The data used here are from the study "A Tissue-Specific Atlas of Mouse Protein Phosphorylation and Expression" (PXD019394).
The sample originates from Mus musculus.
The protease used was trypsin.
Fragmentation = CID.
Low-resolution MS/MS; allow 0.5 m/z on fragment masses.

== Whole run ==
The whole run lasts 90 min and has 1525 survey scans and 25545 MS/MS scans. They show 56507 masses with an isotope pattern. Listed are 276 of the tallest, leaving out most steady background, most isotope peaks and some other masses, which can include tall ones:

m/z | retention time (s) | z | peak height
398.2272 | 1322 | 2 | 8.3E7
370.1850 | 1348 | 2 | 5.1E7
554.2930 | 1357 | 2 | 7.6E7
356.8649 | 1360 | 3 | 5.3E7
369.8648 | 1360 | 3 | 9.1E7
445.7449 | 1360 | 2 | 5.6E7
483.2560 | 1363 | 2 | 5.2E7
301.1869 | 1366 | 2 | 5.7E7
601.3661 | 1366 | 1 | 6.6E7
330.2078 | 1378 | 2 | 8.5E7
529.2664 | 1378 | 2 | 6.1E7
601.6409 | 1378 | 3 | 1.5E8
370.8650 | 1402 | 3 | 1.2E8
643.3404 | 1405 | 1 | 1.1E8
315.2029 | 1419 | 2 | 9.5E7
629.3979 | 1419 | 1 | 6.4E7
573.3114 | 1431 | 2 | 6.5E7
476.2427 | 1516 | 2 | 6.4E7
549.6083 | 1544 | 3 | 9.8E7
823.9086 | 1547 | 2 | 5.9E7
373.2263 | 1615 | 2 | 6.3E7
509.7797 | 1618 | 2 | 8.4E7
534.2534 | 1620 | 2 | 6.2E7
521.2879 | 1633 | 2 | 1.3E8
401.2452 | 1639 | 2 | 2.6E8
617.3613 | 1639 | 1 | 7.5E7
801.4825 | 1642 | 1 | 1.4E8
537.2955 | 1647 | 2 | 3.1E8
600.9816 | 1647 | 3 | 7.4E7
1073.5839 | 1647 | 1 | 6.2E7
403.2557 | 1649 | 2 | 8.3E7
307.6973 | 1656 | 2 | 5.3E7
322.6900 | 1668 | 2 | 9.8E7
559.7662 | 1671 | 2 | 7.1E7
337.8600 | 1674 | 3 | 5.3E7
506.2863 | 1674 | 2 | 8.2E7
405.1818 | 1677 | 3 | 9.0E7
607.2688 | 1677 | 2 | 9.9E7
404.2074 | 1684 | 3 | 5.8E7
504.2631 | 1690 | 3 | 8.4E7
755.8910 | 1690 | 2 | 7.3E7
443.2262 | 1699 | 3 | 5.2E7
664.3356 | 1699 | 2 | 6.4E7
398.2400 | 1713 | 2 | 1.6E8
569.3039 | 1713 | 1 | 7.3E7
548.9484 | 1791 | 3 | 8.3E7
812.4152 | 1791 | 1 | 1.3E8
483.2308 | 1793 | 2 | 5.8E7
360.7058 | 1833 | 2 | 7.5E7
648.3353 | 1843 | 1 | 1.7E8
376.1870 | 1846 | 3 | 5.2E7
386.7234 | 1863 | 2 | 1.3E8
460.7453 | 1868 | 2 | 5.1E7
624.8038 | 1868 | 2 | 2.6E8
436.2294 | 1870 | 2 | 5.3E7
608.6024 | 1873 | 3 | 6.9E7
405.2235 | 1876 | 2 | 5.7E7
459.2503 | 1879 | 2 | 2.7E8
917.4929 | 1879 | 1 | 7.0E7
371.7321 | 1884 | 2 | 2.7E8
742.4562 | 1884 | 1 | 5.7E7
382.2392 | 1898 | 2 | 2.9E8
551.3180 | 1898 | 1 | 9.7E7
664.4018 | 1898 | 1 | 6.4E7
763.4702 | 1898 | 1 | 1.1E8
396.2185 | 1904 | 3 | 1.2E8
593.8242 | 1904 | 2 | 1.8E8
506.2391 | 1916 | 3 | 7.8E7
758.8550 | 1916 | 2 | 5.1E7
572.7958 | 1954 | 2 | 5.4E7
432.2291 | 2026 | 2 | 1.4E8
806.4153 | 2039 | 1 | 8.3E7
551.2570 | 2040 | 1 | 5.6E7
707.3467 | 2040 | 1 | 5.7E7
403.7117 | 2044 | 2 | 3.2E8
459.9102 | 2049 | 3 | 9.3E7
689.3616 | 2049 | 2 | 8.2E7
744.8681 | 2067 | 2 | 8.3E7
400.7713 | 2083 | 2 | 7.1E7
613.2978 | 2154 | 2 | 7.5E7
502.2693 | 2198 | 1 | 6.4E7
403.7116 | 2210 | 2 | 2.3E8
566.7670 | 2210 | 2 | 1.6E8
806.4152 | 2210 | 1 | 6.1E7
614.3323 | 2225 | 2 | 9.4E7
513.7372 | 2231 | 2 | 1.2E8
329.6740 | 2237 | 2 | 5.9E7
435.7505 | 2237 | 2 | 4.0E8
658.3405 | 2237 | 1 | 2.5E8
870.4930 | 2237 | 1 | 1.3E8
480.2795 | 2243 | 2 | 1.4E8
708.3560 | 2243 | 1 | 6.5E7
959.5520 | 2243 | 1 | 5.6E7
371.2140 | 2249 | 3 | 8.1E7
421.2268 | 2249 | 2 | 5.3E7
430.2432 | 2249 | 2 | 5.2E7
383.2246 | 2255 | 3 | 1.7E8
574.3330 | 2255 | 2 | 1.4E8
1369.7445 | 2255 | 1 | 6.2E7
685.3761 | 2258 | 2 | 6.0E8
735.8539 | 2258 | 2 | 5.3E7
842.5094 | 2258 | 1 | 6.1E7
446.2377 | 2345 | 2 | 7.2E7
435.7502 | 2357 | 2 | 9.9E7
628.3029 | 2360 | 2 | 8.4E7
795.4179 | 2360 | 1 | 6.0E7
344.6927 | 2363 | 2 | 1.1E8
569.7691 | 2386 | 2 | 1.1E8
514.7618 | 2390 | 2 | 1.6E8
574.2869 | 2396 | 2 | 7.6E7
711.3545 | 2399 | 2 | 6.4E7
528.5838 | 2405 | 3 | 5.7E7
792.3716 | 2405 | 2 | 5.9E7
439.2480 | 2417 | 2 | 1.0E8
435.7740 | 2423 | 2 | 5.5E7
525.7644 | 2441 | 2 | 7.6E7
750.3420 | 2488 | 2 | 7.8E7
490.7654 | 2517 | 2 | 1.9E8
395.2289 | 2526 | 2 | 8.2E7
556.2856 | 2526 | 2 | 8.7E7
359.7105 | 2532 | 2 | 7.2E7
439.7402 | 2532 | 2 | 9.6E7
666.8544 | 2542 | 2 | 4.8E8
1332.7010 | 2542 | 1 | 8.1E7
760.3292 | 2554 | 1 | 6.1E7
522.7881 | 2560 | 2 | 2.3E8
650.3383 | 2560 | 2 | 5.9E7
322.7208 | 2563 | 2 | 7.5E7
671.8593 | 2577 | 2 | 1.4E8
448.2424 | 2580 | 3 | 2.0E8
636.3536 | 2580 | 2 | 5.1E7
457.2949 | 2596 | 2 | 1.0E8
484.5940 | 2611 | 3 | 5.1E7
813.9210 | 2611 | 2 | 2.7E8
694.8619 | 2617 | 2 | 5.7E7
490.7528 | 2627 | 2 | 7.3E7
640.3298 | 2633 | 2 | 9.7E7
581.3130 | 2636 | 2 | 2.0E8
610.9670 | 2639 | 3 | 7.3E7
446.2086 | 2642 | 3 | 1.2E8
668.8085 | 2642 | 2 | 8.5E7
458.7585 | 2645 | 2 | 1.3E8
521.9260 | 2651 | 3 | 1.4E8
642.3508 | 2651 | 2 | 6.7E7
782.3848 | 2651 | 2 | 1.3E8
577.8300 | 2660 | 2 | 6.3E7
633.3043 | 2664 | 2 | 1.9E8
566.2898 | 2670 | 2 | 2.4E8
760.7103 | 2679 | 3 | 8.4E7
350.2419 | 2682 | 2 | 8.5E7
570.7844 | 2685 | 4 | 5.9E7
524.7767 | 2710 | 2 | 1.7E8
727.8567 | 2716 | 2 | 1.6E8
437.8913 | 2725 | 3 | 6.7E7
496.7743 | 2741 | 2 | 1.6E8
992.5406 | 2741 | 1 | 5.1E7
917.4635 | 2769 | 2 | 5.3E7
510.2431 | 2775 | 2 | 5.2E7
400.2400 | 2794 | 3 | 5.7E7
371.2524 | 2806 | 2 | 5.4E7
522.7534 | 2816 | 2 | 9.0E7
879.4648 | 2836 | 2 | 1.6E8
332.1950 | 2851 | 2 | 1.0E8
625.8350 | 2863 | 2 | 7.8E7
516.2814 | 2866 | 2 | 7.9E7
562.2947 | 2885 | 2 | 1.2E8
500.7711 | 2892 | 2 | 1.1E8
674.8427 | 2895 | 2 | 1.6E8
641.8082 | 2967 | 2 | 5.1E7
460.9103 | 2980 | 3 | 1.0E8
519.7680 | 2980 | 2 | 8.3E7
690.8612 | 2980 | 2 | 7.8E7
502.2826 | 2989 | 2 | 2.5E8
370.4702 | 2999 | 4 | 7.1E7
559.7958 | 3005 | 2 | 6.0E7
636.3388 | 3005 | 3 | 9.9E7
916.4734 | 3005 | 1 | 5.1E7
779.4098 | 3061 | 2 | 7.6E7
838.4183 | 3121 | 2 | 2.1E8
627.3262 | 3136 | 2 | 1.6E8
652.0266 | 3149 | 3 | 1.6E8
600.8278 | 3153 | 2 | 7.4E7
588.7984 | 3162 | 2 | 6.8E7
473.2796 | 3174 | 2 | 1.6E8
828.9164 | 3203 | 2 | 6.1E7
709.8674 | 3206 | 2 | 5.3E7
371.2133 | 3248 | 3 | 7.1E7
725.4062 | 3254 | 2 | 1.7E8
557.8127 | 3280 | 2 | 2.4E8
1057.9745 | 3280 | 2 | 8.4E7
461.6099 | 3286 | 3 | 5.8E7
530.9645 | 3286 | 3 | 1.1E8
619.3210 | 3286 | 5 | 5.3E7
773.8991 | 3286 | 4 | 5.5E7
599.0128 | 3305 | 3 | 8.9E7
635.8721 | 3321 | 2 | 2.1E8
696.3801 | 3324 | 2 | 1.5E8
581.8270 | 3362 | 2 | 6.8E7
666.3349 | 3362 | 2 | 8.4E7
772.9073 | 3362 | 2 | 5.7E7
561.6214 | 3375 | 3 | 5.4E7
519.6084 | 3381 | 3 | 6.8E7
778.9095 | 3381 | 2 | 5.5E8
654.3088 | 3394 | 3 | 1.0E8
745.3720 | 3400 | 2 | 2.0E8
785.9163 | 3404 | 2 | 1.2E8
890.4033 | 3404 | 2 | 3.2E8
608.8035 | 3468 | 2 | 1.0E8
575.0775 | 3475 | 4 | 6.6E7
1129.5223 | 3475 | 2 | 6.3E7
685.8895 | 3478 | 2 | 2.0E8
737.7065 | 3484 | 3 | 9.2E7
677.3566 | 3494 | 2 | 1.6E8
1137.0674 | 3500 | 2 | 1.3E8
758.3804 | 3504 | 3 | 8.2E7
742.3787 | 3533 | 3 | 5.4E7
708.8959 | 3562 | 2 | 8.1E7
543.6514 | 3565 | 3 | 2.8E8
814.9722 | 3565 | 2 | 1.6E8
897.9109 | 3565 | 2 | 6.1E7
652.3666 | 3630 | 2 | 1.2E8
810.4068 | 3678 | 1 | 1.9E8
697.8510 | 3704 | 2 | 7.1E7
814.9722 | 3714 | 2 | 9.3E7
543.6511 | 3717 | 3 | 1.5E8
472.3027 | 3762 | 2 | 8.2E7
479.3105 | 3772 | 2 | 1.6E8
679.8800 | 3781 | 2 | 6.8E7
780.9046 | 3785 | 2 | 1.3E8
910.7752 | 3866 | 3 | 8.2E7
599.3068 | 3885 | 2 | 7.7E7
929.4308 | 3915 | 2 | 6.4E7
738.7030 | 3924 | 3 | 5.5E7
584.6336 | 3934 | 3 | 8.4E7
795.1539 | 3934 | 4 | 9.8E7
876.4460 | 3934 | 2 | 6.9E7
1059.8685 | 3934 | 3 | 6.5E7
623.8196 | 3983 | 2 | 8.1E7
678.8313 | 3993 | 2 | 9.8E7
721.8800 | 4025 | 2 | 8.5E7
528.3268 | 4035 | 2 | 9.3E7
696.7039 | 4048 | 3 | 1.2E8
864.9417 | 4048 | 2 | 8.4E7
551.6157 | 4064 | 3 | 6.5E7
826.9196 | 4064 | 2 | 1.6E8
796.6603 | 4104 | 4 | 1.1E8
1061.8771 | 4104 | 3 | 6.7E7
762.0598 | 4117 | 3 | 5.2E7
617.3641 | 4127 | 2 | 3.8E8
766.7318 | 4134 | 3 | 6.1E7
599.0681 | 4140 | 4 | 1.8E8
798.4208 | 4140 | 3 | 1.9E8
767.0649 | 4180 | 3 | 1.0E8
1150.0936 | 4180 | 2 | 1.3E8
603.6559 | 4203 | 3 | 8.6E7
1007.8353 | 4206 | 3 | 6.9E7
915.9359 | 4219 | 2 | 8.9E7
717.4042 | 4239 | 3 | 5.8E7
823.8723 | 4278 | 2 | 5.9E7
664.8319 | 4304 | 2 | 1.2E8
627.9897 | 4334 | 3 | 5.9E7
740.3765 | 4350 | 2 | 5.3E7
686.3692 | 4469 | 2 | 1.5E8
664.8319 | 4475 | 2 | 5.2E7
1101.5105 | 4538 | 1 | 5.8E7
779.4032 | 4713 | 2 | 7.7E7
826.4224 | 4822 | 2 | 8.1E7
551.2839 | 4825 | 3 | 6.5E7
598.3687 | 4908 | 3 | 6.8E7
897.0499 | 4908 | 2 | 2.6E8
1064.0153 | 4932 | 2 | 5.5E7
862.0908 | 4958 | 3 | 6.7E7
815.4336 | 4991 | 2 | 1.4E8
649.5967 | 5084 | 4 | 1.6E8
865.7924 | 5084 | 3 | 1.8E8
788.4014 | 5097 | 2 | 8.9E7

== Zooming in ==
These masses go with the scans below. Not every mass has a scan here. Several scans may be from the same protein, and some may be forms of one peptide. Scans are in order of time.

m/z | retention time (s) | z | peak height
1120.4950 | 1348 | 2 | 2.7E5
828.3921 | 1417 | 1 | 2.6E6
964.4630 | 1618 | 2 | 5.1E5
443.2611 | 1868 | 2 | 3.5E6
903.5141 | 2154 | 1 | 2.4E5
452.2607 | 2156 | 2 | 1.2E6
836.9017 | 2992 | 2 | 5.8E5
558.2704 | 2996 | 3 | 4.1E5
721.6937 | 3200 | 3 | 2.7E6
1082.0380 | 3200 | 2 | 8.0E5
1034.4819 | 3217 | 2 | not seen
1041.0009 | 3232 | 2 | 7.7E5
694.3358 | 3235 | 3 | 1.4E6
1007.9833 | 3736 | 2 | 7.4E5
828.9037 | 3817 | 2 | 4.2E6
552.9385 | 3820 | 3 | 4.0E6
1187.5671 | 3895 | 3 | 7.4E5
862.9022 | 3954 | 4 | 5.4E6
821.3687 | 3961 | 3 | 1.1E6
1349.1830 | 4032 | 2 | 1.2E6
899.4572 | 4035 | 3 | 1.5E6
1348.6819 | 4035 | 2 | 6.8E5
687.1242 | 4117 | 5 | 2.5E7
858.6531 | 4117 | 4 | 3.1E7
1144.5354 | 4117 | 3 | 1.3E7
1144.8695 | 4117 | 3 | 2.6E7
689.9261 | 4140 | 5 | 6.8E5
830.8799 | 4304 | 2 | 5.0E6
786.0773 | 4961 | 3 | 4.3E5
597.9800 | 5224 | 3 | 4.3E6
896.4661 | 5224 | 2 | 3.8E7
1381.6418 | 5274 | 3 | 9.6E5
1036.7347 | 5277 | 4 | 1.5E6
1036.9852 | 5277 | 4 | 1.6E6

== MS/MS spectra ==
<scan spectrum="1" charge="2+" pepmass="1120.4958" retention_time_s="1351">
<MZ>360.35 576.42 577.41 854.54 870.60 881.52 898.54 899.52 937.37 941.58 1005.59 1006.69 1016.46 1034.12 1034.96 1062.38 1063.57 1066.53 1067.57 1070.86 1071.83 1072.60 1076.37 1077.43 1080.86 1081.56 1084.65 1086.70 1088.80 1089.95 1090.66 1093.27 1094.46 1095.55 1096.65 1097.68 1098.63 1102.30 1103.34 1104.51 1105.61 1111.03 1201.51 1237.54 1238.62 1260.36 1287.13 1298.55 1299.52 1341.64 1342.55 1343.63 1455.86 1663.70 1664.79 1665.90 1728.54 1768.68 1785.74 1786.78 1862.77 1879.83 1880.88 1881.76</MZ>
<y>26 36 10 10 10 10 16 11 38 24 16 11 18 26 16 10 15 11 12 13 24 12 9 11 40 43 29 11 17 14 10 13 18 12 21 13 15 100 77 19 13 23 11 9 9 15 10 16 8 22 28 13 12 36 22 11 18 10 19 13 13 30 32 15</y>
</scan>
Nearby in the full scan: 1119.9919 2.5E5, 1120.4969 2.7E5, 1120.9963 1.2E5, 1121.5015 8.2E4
Candidate peptides:
1. ATGHSGGGC(+57.02)ISQGQSYDTDKGR with an M+1 precursor (prob. 0.85)
2. ATGHSGGGC(+57.02)ISQGQ(+0.98)SYDTDKGR (prob. 0.10)
Fragment ions (first sequence): y3 = 360.35, y5 = 576.42, y7 = 854.54, y8 = 941.58, y12 = 1341.64, y17 = 1785.74, y18^2 = 937.37, y19^2 = 1005.59, y20^2 = 1034.12, y21^2 = 1084.65, b10 = 898.54, b14 = 1298.55, b17 = 1663.70, b19 = 1879.83, y11-NH3 = 1237.54, b19-NH3 = 1862.77, p-H2O^2 = 1111.03, y5 13C = 577.41, b10 13C = 899.52, y11-NH3 13C = 1238.62, b14 13C = 1299.52, b17 13C = 1664.79, y17 13C = 1786.78, b19 13C = 1880.88

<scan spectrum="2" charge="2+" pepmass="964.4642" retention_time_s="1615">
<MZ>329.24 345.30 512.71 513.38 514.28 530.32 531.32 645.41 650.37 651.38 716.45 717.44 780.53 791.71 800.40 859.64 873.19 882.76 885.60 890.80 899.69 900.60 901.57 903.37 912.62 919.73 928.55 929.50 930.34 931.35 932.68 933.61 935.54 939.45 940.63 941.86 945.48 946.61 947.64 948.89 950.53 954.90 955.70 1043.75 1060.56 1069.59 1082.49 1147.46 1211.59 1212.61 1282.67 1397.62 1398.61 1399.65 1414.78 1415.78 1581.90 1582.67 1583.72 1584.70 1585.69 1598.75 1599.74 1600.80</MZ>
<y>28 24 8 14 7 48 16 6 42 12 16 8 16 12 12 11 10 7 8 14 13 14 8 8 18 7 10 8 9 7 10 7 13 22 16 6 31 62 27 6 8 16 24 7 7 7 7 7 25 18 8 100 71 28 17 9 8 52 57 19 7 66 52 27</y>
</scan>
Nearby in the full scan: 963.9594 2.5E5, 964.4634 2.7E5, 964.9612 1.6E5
Candidate peptides:
1. GRDPSPGLSSQEAN(+0.98)GQPTK with an M+1 precursor (prob. 0.90)
Fragment ions: y3 = 345.30, y5 = 530.32, y6 = 645.41, y7 = 716.45, y10 = 1060.56, y11 = 1147.46, y14 = 1414.78, y16 = 1598.75, y18^2 = 935.54, b3 = 329.24, b5 = 513.38, b8 = 780.53, b11 = 1082.49, b12 = 1211.59, b13 = 1282.67, b14 = 1397.62, b16 = 1582.67, b7-NH3 = 650.37, p-H2O^2 = 954.90, y5 13C = 531.32, b7-NH3 13C = 651.38, y7 13C = 717.44, b12 13C = 1212.61, b14 13C = 1398.61, y14 13C = 1415.78, b16 13C = 1583.72, y16 13C = 1599.74

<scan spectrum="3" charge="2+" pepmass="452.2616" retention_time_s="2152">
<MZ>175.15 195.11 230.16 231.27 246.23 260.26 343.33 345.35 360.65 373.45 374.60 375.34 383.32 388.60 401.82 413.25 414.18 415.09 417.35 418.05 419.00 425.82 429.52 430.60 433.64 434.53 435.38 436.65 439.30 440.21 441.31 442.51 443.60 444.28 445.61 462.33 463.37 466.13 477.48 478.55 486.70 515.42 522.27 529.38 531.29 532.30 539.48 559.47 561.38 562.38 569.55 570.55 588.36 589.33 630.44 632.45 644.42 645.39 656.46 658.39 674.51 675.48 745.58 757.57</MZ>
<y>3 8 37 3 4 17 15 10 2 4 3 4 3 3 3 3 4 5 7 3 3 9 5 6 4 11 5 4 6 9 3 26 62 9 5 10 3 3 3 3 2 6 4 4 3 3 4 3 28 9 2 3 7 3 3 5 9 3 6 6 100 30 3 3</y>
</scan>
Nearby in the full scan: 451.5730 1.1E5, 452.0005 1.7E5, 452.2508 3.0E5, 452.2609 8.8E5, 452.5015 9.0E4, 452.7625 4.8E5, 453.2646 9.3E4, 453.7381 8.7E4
Candidate peptides:
1. TQLVSN(+0.98)LK (prob. 0.99)
Fragment ions: y2 = 260.26, y3 = 375.34, y4 = 462.33, y5 = 561.38, y6 = 674.51, b2 = 230.16, b3 = 343.33, b5 = 529.38, b6 = 644.42, b7 = 757.57, y6-H2O = 656.46, p-H2O^2 = 443.60, y4 13C = 463.37, y5 13C = 562.38, b6 13C = 645.39, y6 13C = 675.48

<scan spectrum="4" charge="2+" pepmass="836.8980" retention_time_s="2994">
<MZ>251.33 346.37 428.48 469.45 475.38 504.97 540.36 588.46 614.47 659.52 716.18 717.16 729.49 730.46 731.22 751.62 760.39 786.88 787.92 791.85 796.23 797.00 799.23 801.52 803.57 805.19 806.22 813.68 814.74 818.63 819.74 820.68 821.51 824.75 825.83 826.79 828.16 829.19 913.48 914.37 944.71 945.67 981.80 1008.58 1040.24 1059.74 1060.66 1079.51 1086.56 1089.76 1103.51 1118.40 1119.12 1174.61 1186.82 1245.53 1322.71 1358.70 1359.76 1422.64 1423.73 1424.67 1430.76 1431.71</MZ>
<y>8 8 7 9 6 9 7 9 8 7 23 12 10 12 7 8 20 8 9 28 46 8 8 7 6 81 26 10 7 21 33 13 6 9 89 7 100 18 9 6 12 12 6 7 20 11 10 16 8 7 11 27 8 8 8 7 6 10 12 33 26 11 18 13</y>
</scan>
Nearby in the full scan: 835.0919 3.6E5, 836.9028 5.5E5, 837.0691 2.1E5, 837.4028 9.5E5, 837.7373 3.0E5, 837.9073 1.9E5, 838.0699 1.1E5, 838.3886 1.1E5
Candidate peptides:
1. HLTM(+15.99)DDLATALEGNR (prob. 0.99)
Fragment ions: y3 = 346.37, y4 = 475.38, y5 = 588.46, y6 = 659.52, y7 = 760.39, y9 = 944.71, y10 = 1059.74, y11 = 1174.61, y13 = 1422.64, b2 = 251.33, b5 = 614.47, b6 = 729.49, b8 = 913.48, p-H2O^2 = 828.16, b8 13C = 914.37, y13 13C = 1423.73

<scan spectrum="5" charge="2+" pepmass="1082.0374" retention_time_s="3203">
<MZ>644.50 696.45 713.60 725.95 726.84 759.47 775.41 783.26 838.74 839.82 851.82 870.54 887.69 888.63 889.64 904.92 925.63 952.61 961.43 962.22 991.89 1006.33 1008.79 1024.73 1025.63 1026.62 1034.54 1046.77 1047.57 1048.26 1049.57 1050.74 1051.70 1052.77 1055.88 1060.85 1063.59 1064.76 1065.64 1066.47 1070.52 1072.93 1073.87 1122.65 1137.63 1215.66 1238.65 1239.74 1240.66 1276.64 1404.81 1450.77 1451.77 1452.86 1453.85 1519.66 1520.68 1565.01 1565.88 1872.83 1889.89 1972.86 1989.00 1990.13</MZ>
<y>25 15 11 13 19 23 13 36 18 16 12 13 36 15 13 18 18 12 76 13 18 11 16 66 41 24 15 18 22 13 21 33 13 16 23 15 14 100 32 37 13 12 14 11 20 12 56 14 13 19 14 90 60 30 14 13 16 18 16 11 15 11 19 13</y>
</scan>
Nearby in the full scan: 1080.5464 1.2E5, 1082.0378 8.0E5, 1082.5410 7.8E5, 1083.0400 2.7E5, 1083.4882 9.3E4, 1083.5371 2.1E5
Candidate peptides:
1. LELNENPDTLHQDIQEVR (prob. 0.99)
Fragment ions: y5 = 644.50, y6 = 759.47, y7 = 887.69, y8 = 1024.73, y9 = 1137.63, y10 = 1238.65, y12 = 1450.77, y12^2 = 725.95, y13^2 = 783.26, y16^2 = 961.43, b8 = 925.63, b11 = 1276.64, b12 = 1404.81, b13 = 1519.66, b16 = 1889.89, b17 = 1989.00, y7-NH3 = 870.54, b6-NH3 = 696.45, b10-NH3 = 1122.65, b16-NH3 = 1872.83, p-H2O^2 = 1072.93, y7 13C = 888.63, y8 13C = 1025.63, y10 13C = 1239.74, y12 13C = 1451.77, b17 13C = 1990.13

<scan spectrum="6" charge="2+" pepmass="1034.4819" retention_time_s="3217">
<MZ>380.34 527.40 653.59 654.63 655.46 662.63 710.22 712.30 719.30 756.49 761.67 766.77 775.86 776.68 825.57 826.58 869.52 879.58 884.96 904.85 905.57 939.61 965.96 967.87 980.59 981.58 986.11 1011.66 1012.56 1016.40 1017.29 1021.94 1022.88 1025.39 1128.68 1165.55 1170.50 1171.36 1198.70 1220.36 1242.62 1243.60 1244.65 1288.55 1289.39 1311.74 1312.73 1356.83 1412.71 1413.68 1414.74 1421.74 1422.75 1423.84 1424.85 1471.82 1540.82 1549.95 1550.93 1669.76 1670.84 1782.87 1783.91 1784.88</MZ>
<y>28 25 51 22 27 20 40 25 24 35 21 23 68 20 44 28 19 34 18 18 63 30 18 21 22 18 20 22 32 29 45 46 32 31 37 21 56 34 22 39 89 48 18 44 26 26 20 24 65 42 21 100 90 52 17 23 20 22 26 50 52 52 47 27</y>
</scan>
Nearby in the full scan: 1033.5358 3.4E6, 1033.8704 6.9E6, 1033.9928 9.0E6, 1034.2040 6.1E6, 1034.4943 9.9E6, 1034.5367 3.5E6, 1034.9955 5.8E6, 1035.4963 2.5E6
Candidate peptides:
1. HFIEQGINVC(+57.02)LC(+57.02)QSYAK with an M+1 precursor (prob. 0.55)
2. HFIEQGIN(+0.98)VC(+57.02)LC(+57.02)QSYAK (prob. 0.30)
3. another sequence or form (prob. 0.15)
Fragment ions (first sequence): y6 = 756.49, y7 = 869.52, y9 = 1128.68, y10 = 1242.62, y12 = 1412.71, y13 = 1540.82, y14 = 1669.76, y15 = 1782.87, y16^2 = 965.96, b4 = 527.40, b5 = 655.46, b6 = 712.30, b7 = 825.57, b8 = 939.61, b10 = 1198.70, b11 = 1311.74, b12 = 1471.82, b3-H2O = 380.34, p-H2O^2 = 1025.39, b7 13C = 826.58, y10 13C = 1243.60, b11 13C = 1312.73, y12 13C = 1413.68, y14 13C = 1670.84, y15 13C = 1783.91

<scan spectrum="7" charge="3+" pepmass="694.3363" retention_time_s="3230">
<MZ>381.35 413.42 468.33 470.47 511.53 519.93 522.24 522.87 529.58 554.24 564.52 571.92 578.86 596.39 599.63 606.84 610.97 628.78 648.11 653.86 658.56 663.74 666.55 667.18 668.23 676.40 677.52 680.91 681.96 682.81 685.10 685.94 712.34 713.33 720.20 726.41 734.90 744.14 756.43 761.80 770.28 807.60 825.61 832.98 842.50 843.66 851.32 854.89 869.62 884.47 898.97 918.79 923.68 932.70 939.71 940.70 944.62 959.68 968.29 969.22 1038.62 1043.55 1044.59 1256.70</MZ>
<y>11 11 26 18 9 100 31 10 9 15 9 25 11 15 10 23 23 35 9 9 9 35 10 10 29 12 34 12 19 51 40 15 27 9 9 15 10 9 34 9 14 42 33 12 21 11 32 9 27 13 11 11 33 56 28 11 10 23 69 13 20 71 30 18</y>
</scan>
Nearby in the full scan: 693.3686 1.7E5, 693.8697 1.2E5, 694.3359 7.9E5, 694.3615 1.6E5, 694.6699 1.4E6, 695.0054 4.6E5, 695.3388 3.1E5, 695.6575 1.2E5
Candidate peptides:
1. HFIEQGINVC(+71.04)LC(+57.02)QSYAK (prob. 0.90)
Fragment ions: y3 = 381.35, y4 = 468.33, y5 = 596.39, y6 = 756.43, y7 = 869.62, y8 = 1043.55, y8^2 = 522.24, y9^2 = 571.92, y10 = 1256.70, y10^2 = 628.78, y15^2 = 898.97, b6 = 712.34, b7 = 825.61, b7^2 = 413.42, b8 = 939.71, b8^2 = 470.47, b9 = 1038.62, b9^2 = 519.93, b10^2 = 606.84, b11^2 = 663.74, b13^2 = 807.60, b14^2 = 851.32, b15^2 = 932.70, b16^2 = 968.29, b15-H2O^2 = 923.68, b6 13C = 713.33, b8 13C = 940.70, y8 13C = 1044.59

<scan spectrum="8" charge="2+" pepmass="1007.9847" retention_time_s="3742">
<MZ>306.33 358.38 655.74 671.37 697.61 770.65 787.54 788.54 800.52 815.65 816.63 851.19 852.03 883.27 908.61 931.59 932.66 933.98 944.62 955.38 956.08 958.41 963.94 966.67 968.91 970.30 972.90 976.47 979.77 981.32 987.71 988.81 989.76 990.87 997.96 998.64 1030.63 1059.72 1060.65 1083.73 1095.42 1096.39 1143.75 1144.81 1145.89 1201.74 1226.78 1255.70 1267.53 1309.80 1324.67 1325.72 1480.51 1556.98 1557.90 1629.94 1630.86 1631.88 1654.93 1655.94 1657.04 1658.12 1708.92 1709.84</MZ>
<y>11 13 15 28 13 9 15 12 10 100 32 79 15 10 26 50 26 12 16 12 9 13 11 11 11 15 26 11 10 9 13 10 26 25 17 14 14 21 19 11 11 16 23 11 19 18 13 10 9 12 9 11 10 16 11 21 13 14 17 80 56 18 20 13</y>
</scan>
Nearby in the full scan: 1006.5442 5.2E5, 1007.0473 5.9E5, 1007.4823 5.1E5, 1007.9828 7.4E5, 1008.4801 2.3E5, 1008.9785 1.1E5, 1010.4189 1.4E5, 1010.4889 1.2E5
Candidate peptides:
1. VVDAPGGGSMLVMEHLDMR with an M+1 precursor (prob. 0.99)
Fragment ions: y2 = 306.33, y5 = 671.37, y6 = 800.52, y7 = 931.59, y8 = 1030.63, y9 = 1143.75, y15 = 1629.94, y15^2 = 815.65, y16^2 = 851.19, y17^2 = 908.61, b12 = 1083.73, b17 = 1708.92, b11-H2O = 966.67, b14-H2O = 1325.72, p-H2O^2 = 998.64, y7 13C = 932.66, y9 13C = 1144.81, y15 13C = 1630.86, b17 13C = 1709.84

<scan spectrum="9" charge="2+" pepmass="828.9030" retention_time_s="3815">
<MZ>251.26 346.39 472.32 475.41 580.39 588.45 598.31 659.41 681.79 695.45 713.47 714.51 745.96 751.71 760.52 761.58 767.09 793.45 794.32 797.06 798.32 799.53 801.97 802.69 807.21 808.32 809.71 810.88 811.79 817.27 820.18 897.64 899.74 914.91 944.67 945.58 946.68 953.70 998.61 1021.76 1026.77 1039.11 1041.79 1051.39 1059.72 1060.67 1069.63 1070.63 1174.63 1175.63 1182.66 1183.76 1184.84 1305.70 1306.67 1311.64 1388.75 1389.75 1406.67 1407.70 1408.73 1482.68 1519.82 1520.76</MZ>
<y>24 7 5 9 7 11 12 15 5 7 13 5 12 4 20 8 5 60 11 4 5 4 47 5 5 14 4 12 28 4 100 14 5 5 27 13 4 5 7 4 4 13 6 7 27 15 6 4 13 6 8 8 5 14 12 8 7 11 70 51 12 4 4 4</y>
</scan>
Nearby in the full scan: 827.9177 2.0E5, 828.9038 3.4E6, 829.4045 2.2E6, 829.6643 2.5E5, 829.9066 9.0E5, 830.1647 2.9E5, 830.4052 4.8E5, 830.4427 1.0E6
Compared with scan 4, the neutral mass is about 15.99 Da lighter. The peaks in common include scan 4's y3, y4, y5, y6, y7, y9, y10 and y11. Moved by the same mass: scan 4's b5 to 598.31, b6 to 713.47, b8 to 897.64, y13 to 1406.67.
Candidate peptides:
1. HLTMDDLATALEGNR (prob. 0.99)
Fragment ions: y3 = 346.39, y4 = 475.41, y5 = 588.45, y6 = 659.41, y7 = 760.52, y9 = 944.67, y10 = 1059.72, y11 = 1174.63, y12 = 1305.70, y13 = 1406.67, y14 = 1519.82, b2 = 251.26, b5 = 598.31, b6 = 713.47, b8 = 897.64, b9 = 998.61, b10 = 1069.63, b11 = 1182.66, b12 = 1311.64, b14 = 1482.68, y13-H2O = 1388.75, y13-NH3 = 1389.75, b5-H2O = 580.39, b6-H2O = 695.45, p-H2O^2 = 820.18, b6 13C = 714.51, y7 13C = 761.58, y9 13C = 945.58, y10 13C = 1060.67, b10 13C = 1070.63, y11 13C = 1175.63, y12 13C = 1306.67, y13 13C = 1407.70, y14 13C = 1520.76

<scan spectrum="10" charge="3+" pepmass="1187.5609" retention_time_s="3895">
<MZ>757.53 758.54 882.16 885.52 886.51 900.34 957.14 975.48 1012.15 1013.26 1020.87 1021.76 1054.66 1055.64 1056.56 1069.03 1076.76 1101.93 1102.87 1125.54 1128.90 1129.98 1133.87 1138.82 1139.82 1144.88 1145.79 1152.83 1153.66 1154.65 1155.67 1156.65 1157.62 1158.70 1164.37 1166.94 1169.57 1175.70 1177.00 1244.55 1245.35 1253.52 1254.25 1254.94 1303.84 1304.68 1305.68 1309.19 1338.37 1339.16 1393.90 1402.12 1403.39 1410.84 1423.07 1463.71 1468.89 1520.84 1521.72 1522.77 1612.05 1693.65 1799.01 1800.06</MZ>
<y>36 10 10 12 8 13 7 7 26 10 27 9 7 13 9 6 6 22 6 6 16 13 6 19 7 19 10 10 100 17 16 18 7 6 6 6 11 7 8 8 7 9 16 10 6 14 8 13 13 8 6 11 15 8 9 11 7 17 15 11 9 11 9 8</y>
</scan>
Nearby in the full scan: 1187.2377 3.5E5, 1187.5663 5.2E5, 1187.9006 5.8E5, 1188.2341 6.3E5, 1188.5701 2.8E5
Candidate peptides:
1. KEGSSHNWQHITDQ(+0.98)IGMFC(+57.02)FTGLKPEQVER (prob. 0.35)
2. KEGSSHNWQHITDQIGMFC(+57.02)FTGLKPEQVER with an M+1 precursor (prob. 0.20)
3. KEGSSHN(+0.98)WQHITDQIGMFC(+57.02)FTGLKPEQVER (prob. 0.10)
4. another sequence or form (prob. 0.35)
Fragment ions (first sequence): y6 = 757.53, y7 = 885.52, y9 = 1055.64, y10 = 1156.65, y11 = 1303.84, y12 = 1463.71, y15 = 1799.01, y15^2 = 900.34, y21^2 = 1254.25, y28^3 = 1101.93, b9 = 1054.66, b11 = 1304.68, b13 = 1520.84, b15^2 = 882.16, b21^2 = 1253.52, y17-H2O^2 = 1012.15, y22-H2O^2 = 1309.19, b21-H2O^2 = 1244.55, b24-H2O^2 = 1393.90, y6 13C = 758.54, y7 13C = 886.51, y9 13C = 1056.56, y10 13C = 1157.62, b11 13C = 1305.68, b13 13C = 1521.72, y15 13C = 1800.06

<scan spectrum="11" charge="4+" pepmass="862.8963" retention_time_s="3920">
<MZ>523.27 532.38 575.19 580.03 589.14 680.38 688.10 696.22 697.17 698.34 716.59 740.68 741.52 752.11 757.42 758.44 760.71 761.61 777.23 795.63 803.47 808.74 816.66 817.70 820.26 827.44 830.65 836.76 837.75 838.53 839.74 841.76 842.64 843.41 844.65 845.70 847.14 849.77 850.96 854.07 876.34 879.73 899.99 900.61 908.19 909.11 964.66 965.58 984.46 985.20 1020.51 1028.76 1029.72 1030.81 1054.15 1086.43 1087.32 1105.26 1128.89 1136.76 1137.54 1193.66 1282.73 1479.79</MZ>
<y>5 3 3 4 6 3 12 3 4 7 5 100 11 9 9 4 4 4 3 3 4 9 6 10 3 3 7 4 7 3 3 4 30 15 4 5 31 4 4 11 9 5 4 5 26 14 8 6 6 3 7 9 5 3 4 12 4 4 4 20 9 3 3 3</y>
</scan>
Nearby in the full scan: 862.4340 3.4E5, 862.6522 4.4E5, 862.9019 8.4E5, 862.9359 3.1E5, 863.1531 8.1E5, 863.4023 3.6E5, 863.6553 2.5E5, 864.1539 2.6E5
Candidate peptides:
1. EGSSHNWQHITDQIGM(+15.99)FC(+57.02)FTGLKPEQ(+0.98)VER (prob. 0.40)
2. EGSSHNWQHITDQ(+0.98)IGM(+15.99)FC(+57.02)FTGLKPEQVER (prob. 0.15)
3. EGSSHN(+0.98)WQHITDQIGM(+15.99)FC(+57.02)FTGLKPEQVER (prob. 0.10)
4. EGSSHNWQ(+0.98)HITDQIGM(+15.99)FC(+57.02)FTGLKPEQVER (prob. 0.05)
5. another sequence or form (prob. 0.30)
Fragment ions (first sequence): y17^2 = 1028.76, y18^2 = 1086.43, y20^2 = 1193.66, b14-H2O^2 or b14-NH3^2 = 808.74, b14^2 or b21^3 = 817.70, y15^2 or b8-H2O = 908.19

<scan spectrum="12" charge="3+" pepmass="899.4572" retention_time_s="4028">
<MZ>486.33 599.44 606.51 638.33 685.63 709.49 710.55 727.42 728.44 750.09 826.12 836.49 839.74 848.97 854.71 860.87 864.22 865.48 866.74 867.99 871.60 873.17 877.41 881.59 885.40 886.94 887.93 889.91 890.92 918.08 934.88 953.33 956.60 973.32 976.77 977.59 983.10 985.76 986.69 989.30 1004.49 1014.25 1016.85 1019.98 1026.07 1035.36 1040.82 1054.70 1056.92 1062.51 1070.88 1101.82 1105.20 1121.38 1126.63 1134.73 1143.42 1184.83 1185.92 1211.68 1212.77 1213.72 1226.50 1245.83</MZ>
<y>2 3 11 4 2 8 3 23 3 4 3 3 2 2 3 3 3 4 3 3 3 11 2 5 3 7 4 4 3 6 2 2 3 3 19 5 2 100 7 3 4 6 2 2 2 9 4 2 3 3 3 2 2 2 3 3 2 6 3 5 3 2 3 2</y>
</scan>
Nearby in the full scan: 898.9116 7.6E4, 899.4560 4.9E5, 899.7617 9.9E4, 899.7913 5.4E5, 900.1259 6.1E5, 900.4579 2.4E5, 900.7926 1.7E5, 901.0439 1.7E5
Candidate peptides:
1. LQDASLVPC(+57.02)TLEGTPGTSAELNLGPR (prob. 0.90)
Fragment ions: y9 = 956.60, y12 = 1211.68, y12^2 = 606.51, y19^2 = 985.76, y20^2 = 1035.36, b7 = 727.42, y19-H2O^2 = 976.77, b7 13C = 728.44, y12 13C = 1212.77

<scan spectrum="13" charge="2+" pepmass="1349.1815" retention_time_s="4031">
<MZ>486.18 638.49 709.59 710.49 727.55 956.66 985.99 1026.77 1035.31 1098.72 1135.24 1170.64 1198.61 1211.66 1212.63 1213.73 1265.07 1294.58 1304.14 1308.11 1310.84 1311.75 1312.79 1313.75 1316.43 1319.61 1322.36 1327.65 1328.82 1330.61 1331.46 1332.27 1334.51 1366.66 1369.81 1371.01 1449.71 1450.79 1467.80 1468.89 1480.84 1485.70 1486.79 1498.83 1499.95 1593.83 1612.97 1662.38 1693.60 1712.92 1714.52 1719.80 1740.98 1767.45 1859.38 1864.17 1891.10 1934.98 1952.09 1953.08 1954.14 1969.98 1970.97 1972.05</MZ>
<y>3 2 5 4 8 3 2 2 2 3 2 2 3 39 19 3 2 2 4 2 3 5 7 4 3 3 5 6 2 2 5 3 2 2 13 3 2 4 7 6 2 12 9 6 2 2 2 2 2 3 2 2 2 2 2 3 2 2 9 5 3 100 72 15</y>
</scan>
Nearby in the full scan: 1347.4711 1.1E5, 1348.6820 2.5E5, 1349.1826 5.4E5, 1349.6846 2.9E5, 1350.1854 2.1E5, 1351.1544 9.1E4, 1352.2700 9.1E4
Candidate peptides:
1. LQDASLVPC(+57.02)TLEGTPGTSAELNLGPR with an M+1 precursor (prob. 0.90)
Fragment ions: y12 = 1211.66, y13 = 1312.79, y14 = 1369.81, y15 = 1498.83, y19 = 1969.98, y22^2 = 1135.24, b7 = 727.55, b11 = 1198.61, b12 = 1327.65, b14 = 1485.70, b17 = 1740.98, y15-H2O = 1480.84, y16-H2O = 1593.83, y19-H2O = 1952.09, b7-H2O = 709.59, b12-NH3 = 1310.84, b13-H2O = 1366.66, b14-H2O = 1467.80, y12 13C = 1212.63, y13 13C = 1313.75, b12 13C = 1328.82, y14 13C = 1371.01, b14-H2O 13C = 1468.89, b14 13C = 1486.79, y15 13C = 1499.95, y19 13C = 1970.97

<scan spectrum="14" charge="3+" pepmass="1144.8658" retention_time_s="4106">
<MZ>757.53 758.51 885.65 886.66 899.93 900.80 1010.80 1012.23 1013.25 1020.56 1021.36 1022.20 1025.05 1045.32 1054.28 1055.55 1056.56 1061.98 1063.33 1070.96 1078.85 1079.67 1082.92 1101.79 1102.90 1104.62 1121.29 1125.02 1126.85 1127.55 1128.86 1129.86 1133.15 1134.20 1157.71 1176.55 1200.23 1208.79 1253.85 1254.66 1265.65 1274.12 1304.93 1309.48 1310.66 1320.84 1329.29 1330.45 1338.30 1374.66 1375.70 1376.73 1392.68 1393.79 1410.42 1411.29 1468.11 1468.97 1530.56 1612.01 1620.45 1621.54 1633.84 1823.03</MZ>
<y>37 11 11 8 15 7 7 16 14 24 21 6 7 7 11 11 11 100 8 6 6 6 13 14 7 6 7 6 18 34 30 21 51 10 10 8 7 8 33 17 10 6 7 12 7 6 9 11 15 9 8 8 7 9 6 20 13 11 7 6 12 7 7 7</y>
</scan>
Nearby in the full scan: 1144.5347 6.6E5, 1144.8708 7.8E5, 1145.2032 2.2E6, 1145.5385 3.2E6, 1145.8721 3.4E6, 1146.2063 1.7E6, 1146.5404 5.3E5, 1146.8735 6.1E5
Candidate peptides:
1. EGSSHNWQHITDQIGMFC(+57.02)FTGLKPEQVER with an M+1 precursor (prob. 0.45)
2. EGSSHNWQHITDQIGMFC(+57.02)FTGLKPEQ(+0.98)VER (prob. 0.25)
3. EGSSHNWQHITDQ(+0.98)IGMFC(+57.02)FTGLKPEQVER (prob. 0.10)
4. another sequence or form (prob. 0.20)
Fragment ions (first sequence): y6 = 757.53, y7 = 885.65, y9 = 1055.55, y15^2 = 899.93, y17^2 = 1020.56, y19^2 = 1128.86, y21^2 = 1253.85, y24^2 = 1468.11, y27^3 = 1082.92, y28^3 = 1101.79, b9 = 1063.33, b10 = 1176.55, b12 = 1392.68, b14 = 1633.84, b22^2 = 1274.12, b23^2 = 1338.30, b12-H2O = 1374.66, b21-H2O^2 = 1208.79, b23-H2O^2 = 1329.29, b28-H2O^2 = 1620.45, y6 13C = 758.51, y7 13C = 886.66

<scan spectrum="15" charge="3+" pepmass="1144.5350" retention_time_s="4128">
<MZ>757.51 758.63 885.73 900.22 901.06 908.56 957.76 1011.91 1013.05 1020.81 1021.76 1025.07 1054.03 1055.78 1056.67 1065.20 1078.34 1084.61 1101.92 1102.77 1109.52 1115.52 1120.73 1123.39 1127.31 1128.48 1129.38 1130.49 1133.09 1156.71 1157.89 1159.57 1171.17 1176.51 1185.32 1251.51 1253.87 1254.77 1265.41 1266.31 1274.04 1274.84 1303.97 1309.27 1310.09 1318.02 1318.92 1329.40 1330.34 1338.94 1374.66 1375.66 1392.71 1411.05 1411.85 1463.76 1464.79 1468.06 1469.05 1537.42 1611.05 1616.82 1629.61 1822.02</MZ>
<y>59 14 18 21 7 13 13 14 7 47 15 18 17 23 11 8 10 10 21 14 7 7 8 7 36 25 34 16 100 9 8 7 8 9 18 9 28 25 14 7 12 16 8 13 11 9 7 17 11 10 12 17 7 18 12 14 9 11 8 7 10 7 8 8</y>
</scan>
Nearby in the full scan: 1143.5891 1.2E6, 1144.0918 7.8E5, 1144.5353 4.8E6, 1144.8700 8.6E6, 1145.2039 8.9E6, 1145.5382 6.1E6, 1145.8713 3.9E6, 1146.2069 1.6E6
Candidate peptides:
1. EGSSHNWQHITDQIGMFC(+57.02)FTGLKPEQVER (prob. 0.99)
Fragment ions: y6 = 757.51, y7 = 885.73, y9 = 1055.78, y10 = 1156.71, y11 = 1303.97, y12 = 1463.76, y13 = 1611.05, y15^2 = 900.22, y17^2 = 1020.81, y18^2 = 1078.34, y20^2 = 1185.32, y21^2 = 1253.87, y22^2 = 1318.02, y23^2 = 1411.05, y24^2 = 1468.06, y28^3 = 1101.92, b12 = 1392.71, b16 = 1822.02, b18^2 = 1065.20, b28^2 = 1629.61, b8-H2O = 908.56, b10-NH3 = 1159.57, b12-H2O = 1374.66, b12-NH3 = 1375.66, b14-NH3 = 1616.82, b22-H2O^2 = 1265.41, b23-H2O^2 = 1329.40, y6 13C = 758.63, y9 13C = 1056.67, y10 13C = 1157.89, y12 13C = 1464.79

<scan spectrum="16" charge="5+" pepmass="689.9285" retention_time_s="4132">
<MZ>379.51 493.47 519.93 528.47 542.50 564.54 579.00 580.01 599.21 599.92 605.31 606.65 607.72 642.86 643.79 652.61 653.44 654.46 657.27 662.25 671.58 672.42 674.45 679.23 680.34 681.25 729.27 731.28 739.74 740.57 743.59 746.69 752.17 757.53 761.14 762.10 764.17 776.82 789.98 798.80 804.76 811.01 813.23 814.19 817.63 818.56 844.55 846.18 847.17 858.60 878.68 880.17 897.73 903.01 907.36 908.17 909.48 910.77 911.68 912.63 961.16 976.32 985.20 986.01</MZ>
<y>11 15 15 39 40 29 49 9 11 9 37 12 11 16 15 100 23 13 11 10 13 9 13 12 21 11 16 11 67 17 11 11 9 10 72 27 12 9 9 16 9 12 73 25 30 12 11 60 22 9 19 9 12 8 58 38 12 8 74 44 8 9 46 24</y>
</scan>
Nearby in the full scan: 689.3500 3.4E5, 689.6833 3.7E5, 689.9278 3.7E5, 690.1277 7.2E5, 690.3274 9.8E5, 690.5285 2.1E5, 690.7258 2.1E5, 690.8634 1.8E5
Candidate peptides:
1. EGSSHNWQHITDQIGMFC(+71.04)FTGLKPEQVER (prob. 0.40)
2. another sequence or form (prob. 0.60)
Fragment ions: y9^2 = 528.47, y10^2 = 579.00, y11^2 = 652.61, y14^2 = 878.68, y15^2 = 907.36, y15^3 = 605.31, b13^2 = 761.14, b14^2 = 817.63, b15^2 = 846.18, b16^2 = 911.68, b17^2 = 985.20, y6 or y19^3 = 757.53

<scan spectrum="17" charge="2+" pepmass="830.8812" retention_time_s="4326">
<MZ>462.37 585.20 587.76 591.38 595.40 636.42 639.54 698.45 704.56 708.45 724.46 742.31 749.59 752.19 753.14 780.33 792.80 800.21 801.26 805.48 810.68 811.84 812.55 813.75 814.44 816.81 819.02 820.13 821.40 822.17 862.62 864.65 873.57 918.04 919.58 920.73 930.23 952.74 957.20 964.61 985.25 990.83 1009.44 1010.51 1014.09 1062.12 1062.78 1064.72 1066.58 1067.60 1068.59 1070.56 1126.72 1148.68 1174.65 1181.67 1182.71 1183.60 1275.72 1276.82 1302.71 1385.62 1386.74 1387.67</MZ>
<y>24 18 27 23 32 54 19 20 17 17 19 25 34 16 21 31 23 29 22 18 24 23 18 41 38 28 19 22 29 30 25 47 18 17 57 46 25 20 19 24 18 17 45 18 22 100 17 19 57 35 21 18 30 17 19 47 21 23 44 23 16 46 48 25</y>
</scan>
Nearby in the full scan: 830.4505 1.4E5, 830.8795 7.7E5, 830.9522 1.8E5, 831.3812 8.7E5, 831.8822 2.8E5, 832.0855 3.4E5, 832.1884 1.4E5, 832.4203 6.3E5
Candidate peptides:
1. TC(+71.04)GFDFSGALEDISK (prob. 0.90)
Fragment ions: y4 = 462.37, y5 = 591.38, y6 = 704.56, y9 = 919.58, y10 = 1066.58, y11 = 1181.67, y13 = 1385.62, y14^2 = 780.33, b5 = 595.40, b6 = 742.31, b10 = 1070.56, p-H2O^2 = 822.17, y10 13C = 1067.60, y11 13C = 1182.71, y13 13C = 1386.74

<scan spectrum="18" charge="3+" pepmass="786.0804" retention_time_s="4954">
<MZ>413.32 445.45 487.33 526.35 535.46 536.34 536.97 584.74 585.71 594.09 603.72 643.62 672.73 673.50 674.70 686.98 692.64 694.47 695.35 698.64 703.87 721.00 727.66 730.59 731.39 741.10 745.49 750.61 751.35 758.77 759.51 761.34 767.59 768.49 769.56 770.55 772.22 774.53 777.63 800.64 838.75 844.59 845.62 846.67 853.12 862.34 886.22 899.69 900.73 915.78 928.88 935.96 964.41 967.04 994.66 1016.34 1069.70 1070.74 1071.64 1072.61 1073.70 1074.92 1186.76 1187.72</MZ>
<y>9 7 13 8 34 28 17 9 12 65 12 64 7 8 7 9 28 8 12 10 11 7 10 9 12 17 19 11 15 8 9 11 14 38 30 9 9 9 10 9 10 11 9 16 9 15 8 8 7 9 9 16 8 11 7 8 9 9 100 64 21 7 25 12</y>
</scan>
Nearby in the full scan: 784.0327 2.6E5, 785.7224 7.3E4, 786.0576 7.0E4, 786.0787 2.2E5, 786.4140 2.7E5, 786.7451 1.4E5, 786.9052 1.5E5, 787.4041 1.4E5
Candidate peptides:
1. TSESQLVAVTAVVPDWWPTAAK (prob. 0.90)
Fragment ions: y5 = 487.33, y6 = 673.50, y9 = 1071.64, b7 = 745.49, b12 = 1186.76, b12^2 = 594.09, b13^2 = 643.62, b17^2 = 935.96, b11-H2O^2 = 535.46, y9 13C = 1072.61, b12 13C = 1187.72

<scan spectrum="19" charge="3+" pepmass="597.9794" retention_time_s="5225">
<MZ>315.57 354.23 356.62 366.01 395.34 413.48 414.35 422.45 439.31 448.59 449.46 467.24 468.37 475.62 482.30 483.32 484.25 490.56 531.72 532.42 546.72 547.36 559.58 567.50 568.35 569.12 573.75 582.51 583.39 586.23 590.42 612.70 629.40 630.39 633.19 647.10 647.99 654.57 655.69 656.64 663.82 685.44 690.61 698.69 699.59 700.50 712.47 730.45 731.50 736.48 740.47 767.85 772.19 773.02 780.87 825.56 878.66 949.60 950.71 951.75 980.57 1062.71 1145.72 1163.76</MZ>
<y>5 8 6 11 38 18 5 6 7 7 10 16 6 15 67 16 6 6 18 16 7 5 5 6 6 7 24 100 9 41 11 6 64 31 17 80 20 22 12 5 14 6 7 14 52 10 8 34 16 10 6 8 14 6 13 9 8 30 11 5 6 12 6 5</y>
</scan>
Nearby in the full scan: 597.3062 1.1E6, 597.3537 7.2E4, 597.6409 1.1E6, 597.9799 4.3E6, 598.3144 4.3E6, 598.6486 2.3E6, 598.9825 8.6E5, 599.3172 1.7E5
Candidate peptides:
1. AVLEMWLSYLQPWR (prob. 0.90)
Fragment ions: y4 = 586.23, y5 = 699.59, y7 = 949.60, y7^2 = 475.62, y8 = 1062.71, y8^2 = 531.72, y10^2 = 690.61, b6 = 730.45, b6^2 = 366.01, b7^2 = 422.45, b9^2 = 547.36, y4-H2O = 568.35, b4-H2O = 395.34, b6-H2O = 712.47, b7-H2O = 825.56, b4 or b7-H2O^2 = 413.48, y5 13C = 700.50, b6 13C = 731.50, y7 13C = 950.71

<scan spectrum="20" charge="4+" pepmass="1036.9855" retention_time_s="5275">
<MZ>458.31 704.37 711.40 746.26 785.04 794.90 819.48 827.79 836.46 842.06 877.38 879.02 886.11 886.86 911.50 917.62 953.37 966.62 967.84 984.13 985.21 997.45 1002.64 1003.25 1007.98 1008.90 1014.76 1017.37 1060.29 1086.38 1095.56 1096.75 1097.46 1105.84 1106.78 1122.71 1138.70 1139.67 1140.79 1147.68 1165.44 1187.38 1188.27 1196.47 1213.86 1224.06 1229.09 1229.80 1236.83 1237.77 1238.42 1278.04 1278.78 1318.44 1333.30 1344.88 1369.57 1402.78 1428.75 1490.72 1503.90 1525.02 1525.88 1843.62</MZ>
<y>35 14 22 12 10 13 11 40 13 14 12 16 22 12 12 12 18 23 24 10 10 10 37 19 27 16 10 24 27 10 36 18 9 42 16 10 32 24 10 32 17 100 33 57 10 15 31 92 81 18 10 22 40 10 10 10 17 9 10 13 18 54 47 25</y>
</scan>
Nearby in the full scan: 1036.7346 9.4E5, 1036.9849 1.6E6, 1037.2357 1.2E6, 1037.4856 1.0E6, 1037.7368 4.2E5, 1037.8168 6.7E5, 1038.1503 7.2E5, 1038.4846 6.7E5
Candidate peptides:
1. IPDPSTWNLNPDASYVYFC(+57.02)ANETVHGVEFDFVPDVK with an M+2 precursor (prob. 0.55)
2. IPDPSTWNLNPDASYVYFC(+57.02)AN(+0.98)ETVHGVEFDFVPDVK with an M+1 precursor (prob. 0.35)
Fragment ions (first sequence): y4 = 458.31, y6 = 704.37, y7 = 819.48, y8 = 966.62, y9 = 1095.56, y14^2 = 794.90, y19^2 = 1105.84, y20^2 = 1187.38, y21^2 = 1236.83, y22^2 = 1318.44, y26^3 = 1002.64, b8 = 911.50, b10 = 1138.70, b21^2 = 1213.86, b22^2 = 1278.04, b27^2 = 1525.02, b32^2 = 1843.62, b14-H2O = 1490.72, b20-H2O^2 = 1147.68, y9 13C = 1096.75, b10 13C = 1139.67

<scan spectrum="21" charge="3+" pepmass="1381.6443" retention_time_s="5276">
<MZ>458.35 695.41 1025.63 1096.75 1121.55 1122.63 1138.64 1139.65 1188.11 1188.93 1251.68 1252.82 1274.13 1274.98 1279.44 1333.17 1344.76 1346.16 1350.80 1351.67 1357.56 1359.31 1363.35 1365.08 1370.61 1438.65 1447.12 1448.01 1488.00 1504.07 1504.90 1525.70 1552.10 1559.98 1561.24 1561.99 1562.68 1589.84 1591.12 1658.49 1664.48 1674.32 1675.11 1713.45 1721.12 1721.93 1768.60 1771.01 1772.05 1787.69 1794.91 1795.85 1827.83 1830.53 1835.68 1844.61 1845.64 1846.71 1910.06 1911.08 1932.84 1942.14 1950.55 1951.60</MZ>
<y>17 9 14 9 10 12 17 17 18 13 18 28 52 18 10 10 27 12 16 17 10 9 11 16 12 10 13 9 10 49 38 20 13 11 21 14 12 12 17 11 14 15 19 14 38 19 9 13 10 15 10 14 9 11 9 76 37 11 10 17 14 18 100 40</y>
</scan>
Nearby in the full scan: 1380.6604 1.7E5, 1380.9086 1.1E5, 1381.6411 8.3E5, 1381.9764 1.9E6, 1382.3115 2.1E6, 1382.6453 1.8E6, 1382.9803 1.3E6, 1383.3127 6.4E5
Candidate peptides:
1. IPDPSTWNLNPDASYVYFC(+57.02)ANETVHGVEFDFVPDVK (prob. 0.60)
2. another sequence or form (prob. 0.40)
Fragment ions: y4 = 458.35, y11 = 1251.68, y13 = 1488.00, b10 = 1138.64, b12 = 1350.80, b16 = 1771.01, b25^2 = 1447.12, y19-H2O^2 = 1096.75, b12 13C = 1351.67, b16 13C = 1772.05

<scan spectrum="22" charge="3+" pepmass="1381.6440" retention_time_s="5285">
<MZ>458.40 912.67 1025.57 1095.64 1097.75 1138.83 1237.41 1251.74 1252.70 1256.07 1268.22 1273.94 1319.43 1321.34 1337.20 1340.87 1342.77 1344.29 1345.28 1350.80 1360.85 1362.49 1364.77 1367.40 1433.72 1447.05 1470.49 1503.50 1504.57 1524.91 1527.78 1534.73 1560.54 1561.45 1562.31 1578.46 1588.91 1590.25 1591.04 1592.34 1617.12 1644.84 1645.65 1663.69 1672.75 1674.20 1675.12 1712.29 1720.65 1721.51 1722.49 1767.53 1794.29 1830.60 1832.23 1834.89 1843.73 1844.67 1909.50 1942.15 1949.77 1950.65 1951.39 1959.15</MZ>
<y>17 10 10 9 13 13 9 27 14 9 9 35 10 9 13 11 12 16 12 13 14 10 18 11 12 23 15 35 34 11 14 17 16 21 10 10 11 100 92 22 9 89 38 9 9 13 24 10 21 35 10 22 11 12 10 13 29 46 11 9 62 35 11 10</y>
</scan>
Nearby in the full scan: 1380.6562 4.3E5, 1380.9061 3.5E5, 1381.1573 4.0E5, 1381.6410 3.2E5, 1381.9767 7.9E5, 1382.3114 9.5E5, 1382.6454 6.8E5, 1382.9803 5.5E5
Candidate peptides:
1. IPDPSTWNLNPDASYVYFC(+57.02)ANETVHGVEFDFVPDVK (prob. 0.90)
Fragment ions: y4 = 458.40, y9 = 1095.64, y11 = 1251.74, y14 = 1588.91, y26^2 = 1503.50, y27^2 = 1560.54, y28^2 = 1617.12, y29^2 = 1674.20, y33^2 = 1909.50, y35^3 = 1344.29, b12 = 1350.80, b25^2 = 1447.05, b27^2 = 1524.91, b30^2 = 1720.65, b31^2 = 1794.29, b32^2 = 1843.73, b34^2 = 1949.77, y11 13C = 1252.70

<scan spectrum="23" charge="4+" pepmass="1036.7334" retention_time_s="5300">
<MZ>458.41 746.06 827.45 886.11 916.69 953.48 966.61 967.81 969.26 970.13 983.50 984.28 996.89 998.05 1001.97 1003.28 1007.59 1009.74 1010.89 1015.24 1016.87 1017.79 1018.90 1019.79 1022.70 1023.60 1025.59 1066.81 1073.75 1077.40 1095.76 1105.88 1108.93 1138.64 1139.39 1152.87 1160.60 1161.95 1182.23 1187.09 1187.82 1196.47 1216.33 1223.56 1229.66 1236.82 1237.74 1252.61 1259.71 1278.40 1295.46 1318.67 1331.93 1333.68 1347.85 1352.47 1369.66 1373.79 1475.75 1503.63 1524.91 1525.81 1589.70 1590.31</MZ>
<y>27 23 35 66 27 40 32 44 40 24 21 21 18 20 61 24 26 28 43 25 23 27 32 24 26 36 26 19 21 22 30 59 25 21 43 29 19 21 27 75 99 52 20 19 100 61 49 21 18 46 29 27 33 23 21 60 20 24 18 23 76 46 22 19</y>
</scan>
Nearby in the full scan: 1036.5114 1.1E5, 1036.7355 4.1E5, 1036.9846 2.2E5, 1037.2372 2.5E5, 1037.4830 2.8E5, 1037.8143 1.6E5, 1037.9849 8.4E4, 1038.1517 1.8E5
Candidate peptides:
1. IPDPSTWNLNPDASYVYFC(+57.02)AN(+0.98)ETVHGVEFDFVPDVK (prob. 0.35)
2. IPDPSTWN(+0.98)LNPDASYVYFC(+57.02)ANETVHGVEFDFVPDVK (prob. 0.15)
3. IPDPSTWNLNPDASYVYFC(+57.02)ANETVHGVEFDFVPDVK with an M+1 precursor (prob. 0.15)
4. another sequence or form (prob. 0.35)
Fragment ions (first sequence): y4 = 458.41, y8 = 966.61, y9 = 1095.76, y19^2 = 1105.88, y20^2 = 1187.82, y22^2 = 1318.67, y26^2 = 1503.63, b10 = 1138.64, b22^2 = 1278.40, b26^2 = 1475.75, b28^2 = 1589.70, b12-NH3 = 1333.68, b24-H2O^2 = 1369.66

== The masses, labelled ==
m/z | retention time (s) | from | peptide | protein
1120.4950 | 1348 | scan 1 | ATGHSGGGC(+57.02)ISQGQSYDTDKGR with an M+1 precursor | Fn3krp
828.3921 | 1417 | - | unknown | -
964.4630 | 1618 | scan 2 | GRDPSPGLSSQEAN(+0.98)GQPTK with an M+1 precursor | Rell2
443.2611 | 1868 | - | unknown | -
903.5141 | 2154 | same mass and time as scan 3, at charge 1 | TQLVSN(+0.98)LK | Got2
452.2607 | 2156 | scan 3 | TQLVSN(+0.98)LK | Got2
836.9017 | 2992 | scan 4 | HLTM(+15.99)DDLATALEGNR | Bcat1
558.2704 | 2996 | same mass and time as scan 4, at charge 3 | HLTM(+15.99)DDLATALEGNR | Bcat1
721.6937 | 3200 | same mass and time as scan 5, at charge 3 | LELNENPDTLHQDIQEVR | Clvs2
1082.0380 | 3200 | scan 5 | LELNENPDTLHQDIQEVR | Clvs2
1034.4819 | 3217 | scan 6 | HFIEQGINVC(+57.02)LC(+57.02)QSYAK with an M+1 precursor (uncertain) | Got2
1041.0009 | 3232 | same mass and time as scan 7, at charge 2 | HFIEQGINVC(+71.04)LC(+57.02)QSYAK | Got2
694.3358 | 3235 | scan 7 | HFIEQGINVC(+71.04)LC(+57.02)QSYAK | Got2
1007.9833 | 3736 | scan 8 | VVDAPGGGSMLVMEHLDMR with an M+1 precursor | Fn3krp
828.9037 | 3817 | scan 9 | HLTMDDLATALEGNR | Bcat1
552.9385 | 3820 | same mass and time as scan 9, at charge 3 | HLTMDDLATALEGNR | Bcat1
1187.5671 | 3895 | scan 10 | KEGSSHNWQHITDQ(+0.98)IGMFC(+57.02)FTGLKPEQVER (only a guess) | Got2, if the peptide is right
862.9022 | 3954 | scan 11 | EGSSHNWQHITDQIGM(+15.99)FC(+57.02)FTGLKPEQ(+0.98)VER (only a guess) | Got2, if the peptide is right
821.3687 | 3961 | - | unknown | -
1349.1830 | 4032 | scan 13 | LQDASLVPC(+57.02)TLEGTPGTSAELNLGPR with an M+1 precursor | Rell2
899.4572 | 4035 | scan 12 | LQDASLVPC(+57.02)TLEGTPGTSAELNLGPR | Rell2
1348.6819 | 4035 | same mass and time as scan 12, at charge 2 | LQDASLVPC(+57.02)TLEGTPGTSAELNLGPR | Rell2
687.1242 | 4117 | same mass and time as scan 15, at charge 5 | EGSSHNWQHITDQIGMFC(+57.02)FTGLKPEQVER | Got2
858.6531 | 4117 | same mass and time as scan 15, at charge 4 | EGSSHNWQHITDQIGMFC(+57.02)FTGLKPEQVER | Got2
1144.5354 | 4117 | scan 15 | EGSSHNWQHITDQIGMFC(+57.02)FTGLKPEQVER | Got2
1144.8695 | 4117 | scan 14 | EGSSHNWQHITDQIGMFC(+57.02)FTGLKPEQVER with an M+1 precursor (only a guess) | Got2, if the peptide is right
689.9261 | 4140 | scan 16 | EGSSHNWQHITDQIGMFC(+71.04)FTGLKPEQVER (only a guess) | Got2, if the peptide is right
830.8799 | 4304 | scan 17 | TC(+71.04)GFDFSGALEDISK | Got2
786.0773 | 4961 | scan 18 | TSESQLVAVTAVVPDWWPTAAK | Iba57
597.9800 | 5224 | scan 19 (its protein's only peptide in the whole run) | AVLEMWLSYLQPWR | Smpd4 (rests on one peptide)
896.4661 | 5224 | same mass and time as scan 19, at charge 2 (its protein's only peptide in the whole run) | AVLEMWLSYLQPWR | Smpd4 (rests on one peptide)
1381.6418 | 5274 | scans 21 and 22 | IPDPSTWNLNPDASYVYFC(+57.02)ANETVHGVEFDFVPDVK | Psat1
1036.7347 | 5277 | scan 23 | IPDPSTWNLNPDASYVYFC(+57.02)AN(+0.98)ETVHGVEFDFVPDVK (only a guess) | Psat1, if the peptide is right
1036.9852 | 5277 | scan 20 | IPDPSTWNLNPDASYVYFC(+57.02)ANETVHGVEFDFVPDVK with an M+2 precursor (uncertain) | Psat1

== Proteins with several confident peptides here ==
- Scans 1 and 8: 2 peptides of Ketosamine-3-kinase (Fn3krp, Q8K274). These scans cover residues 16-37 and 76-94 of its 309 residues.
- Scans 2, 12 and 13: 2 peptides of RELT-like protein 2 (Rell2, Q8BRJ3). These scans cover residues 242-286 of its 303 residues.
- Scans 3, 6, 7, 15 and 17: 4 peptides of Aspartate aminotransferase, mitochondrial (Got2, P05202). These scans cover residues 186-200, 263-279, 356-363 and 365-393 of its 430 residues. Scans 10, 11, 14 and 16 may belong here too.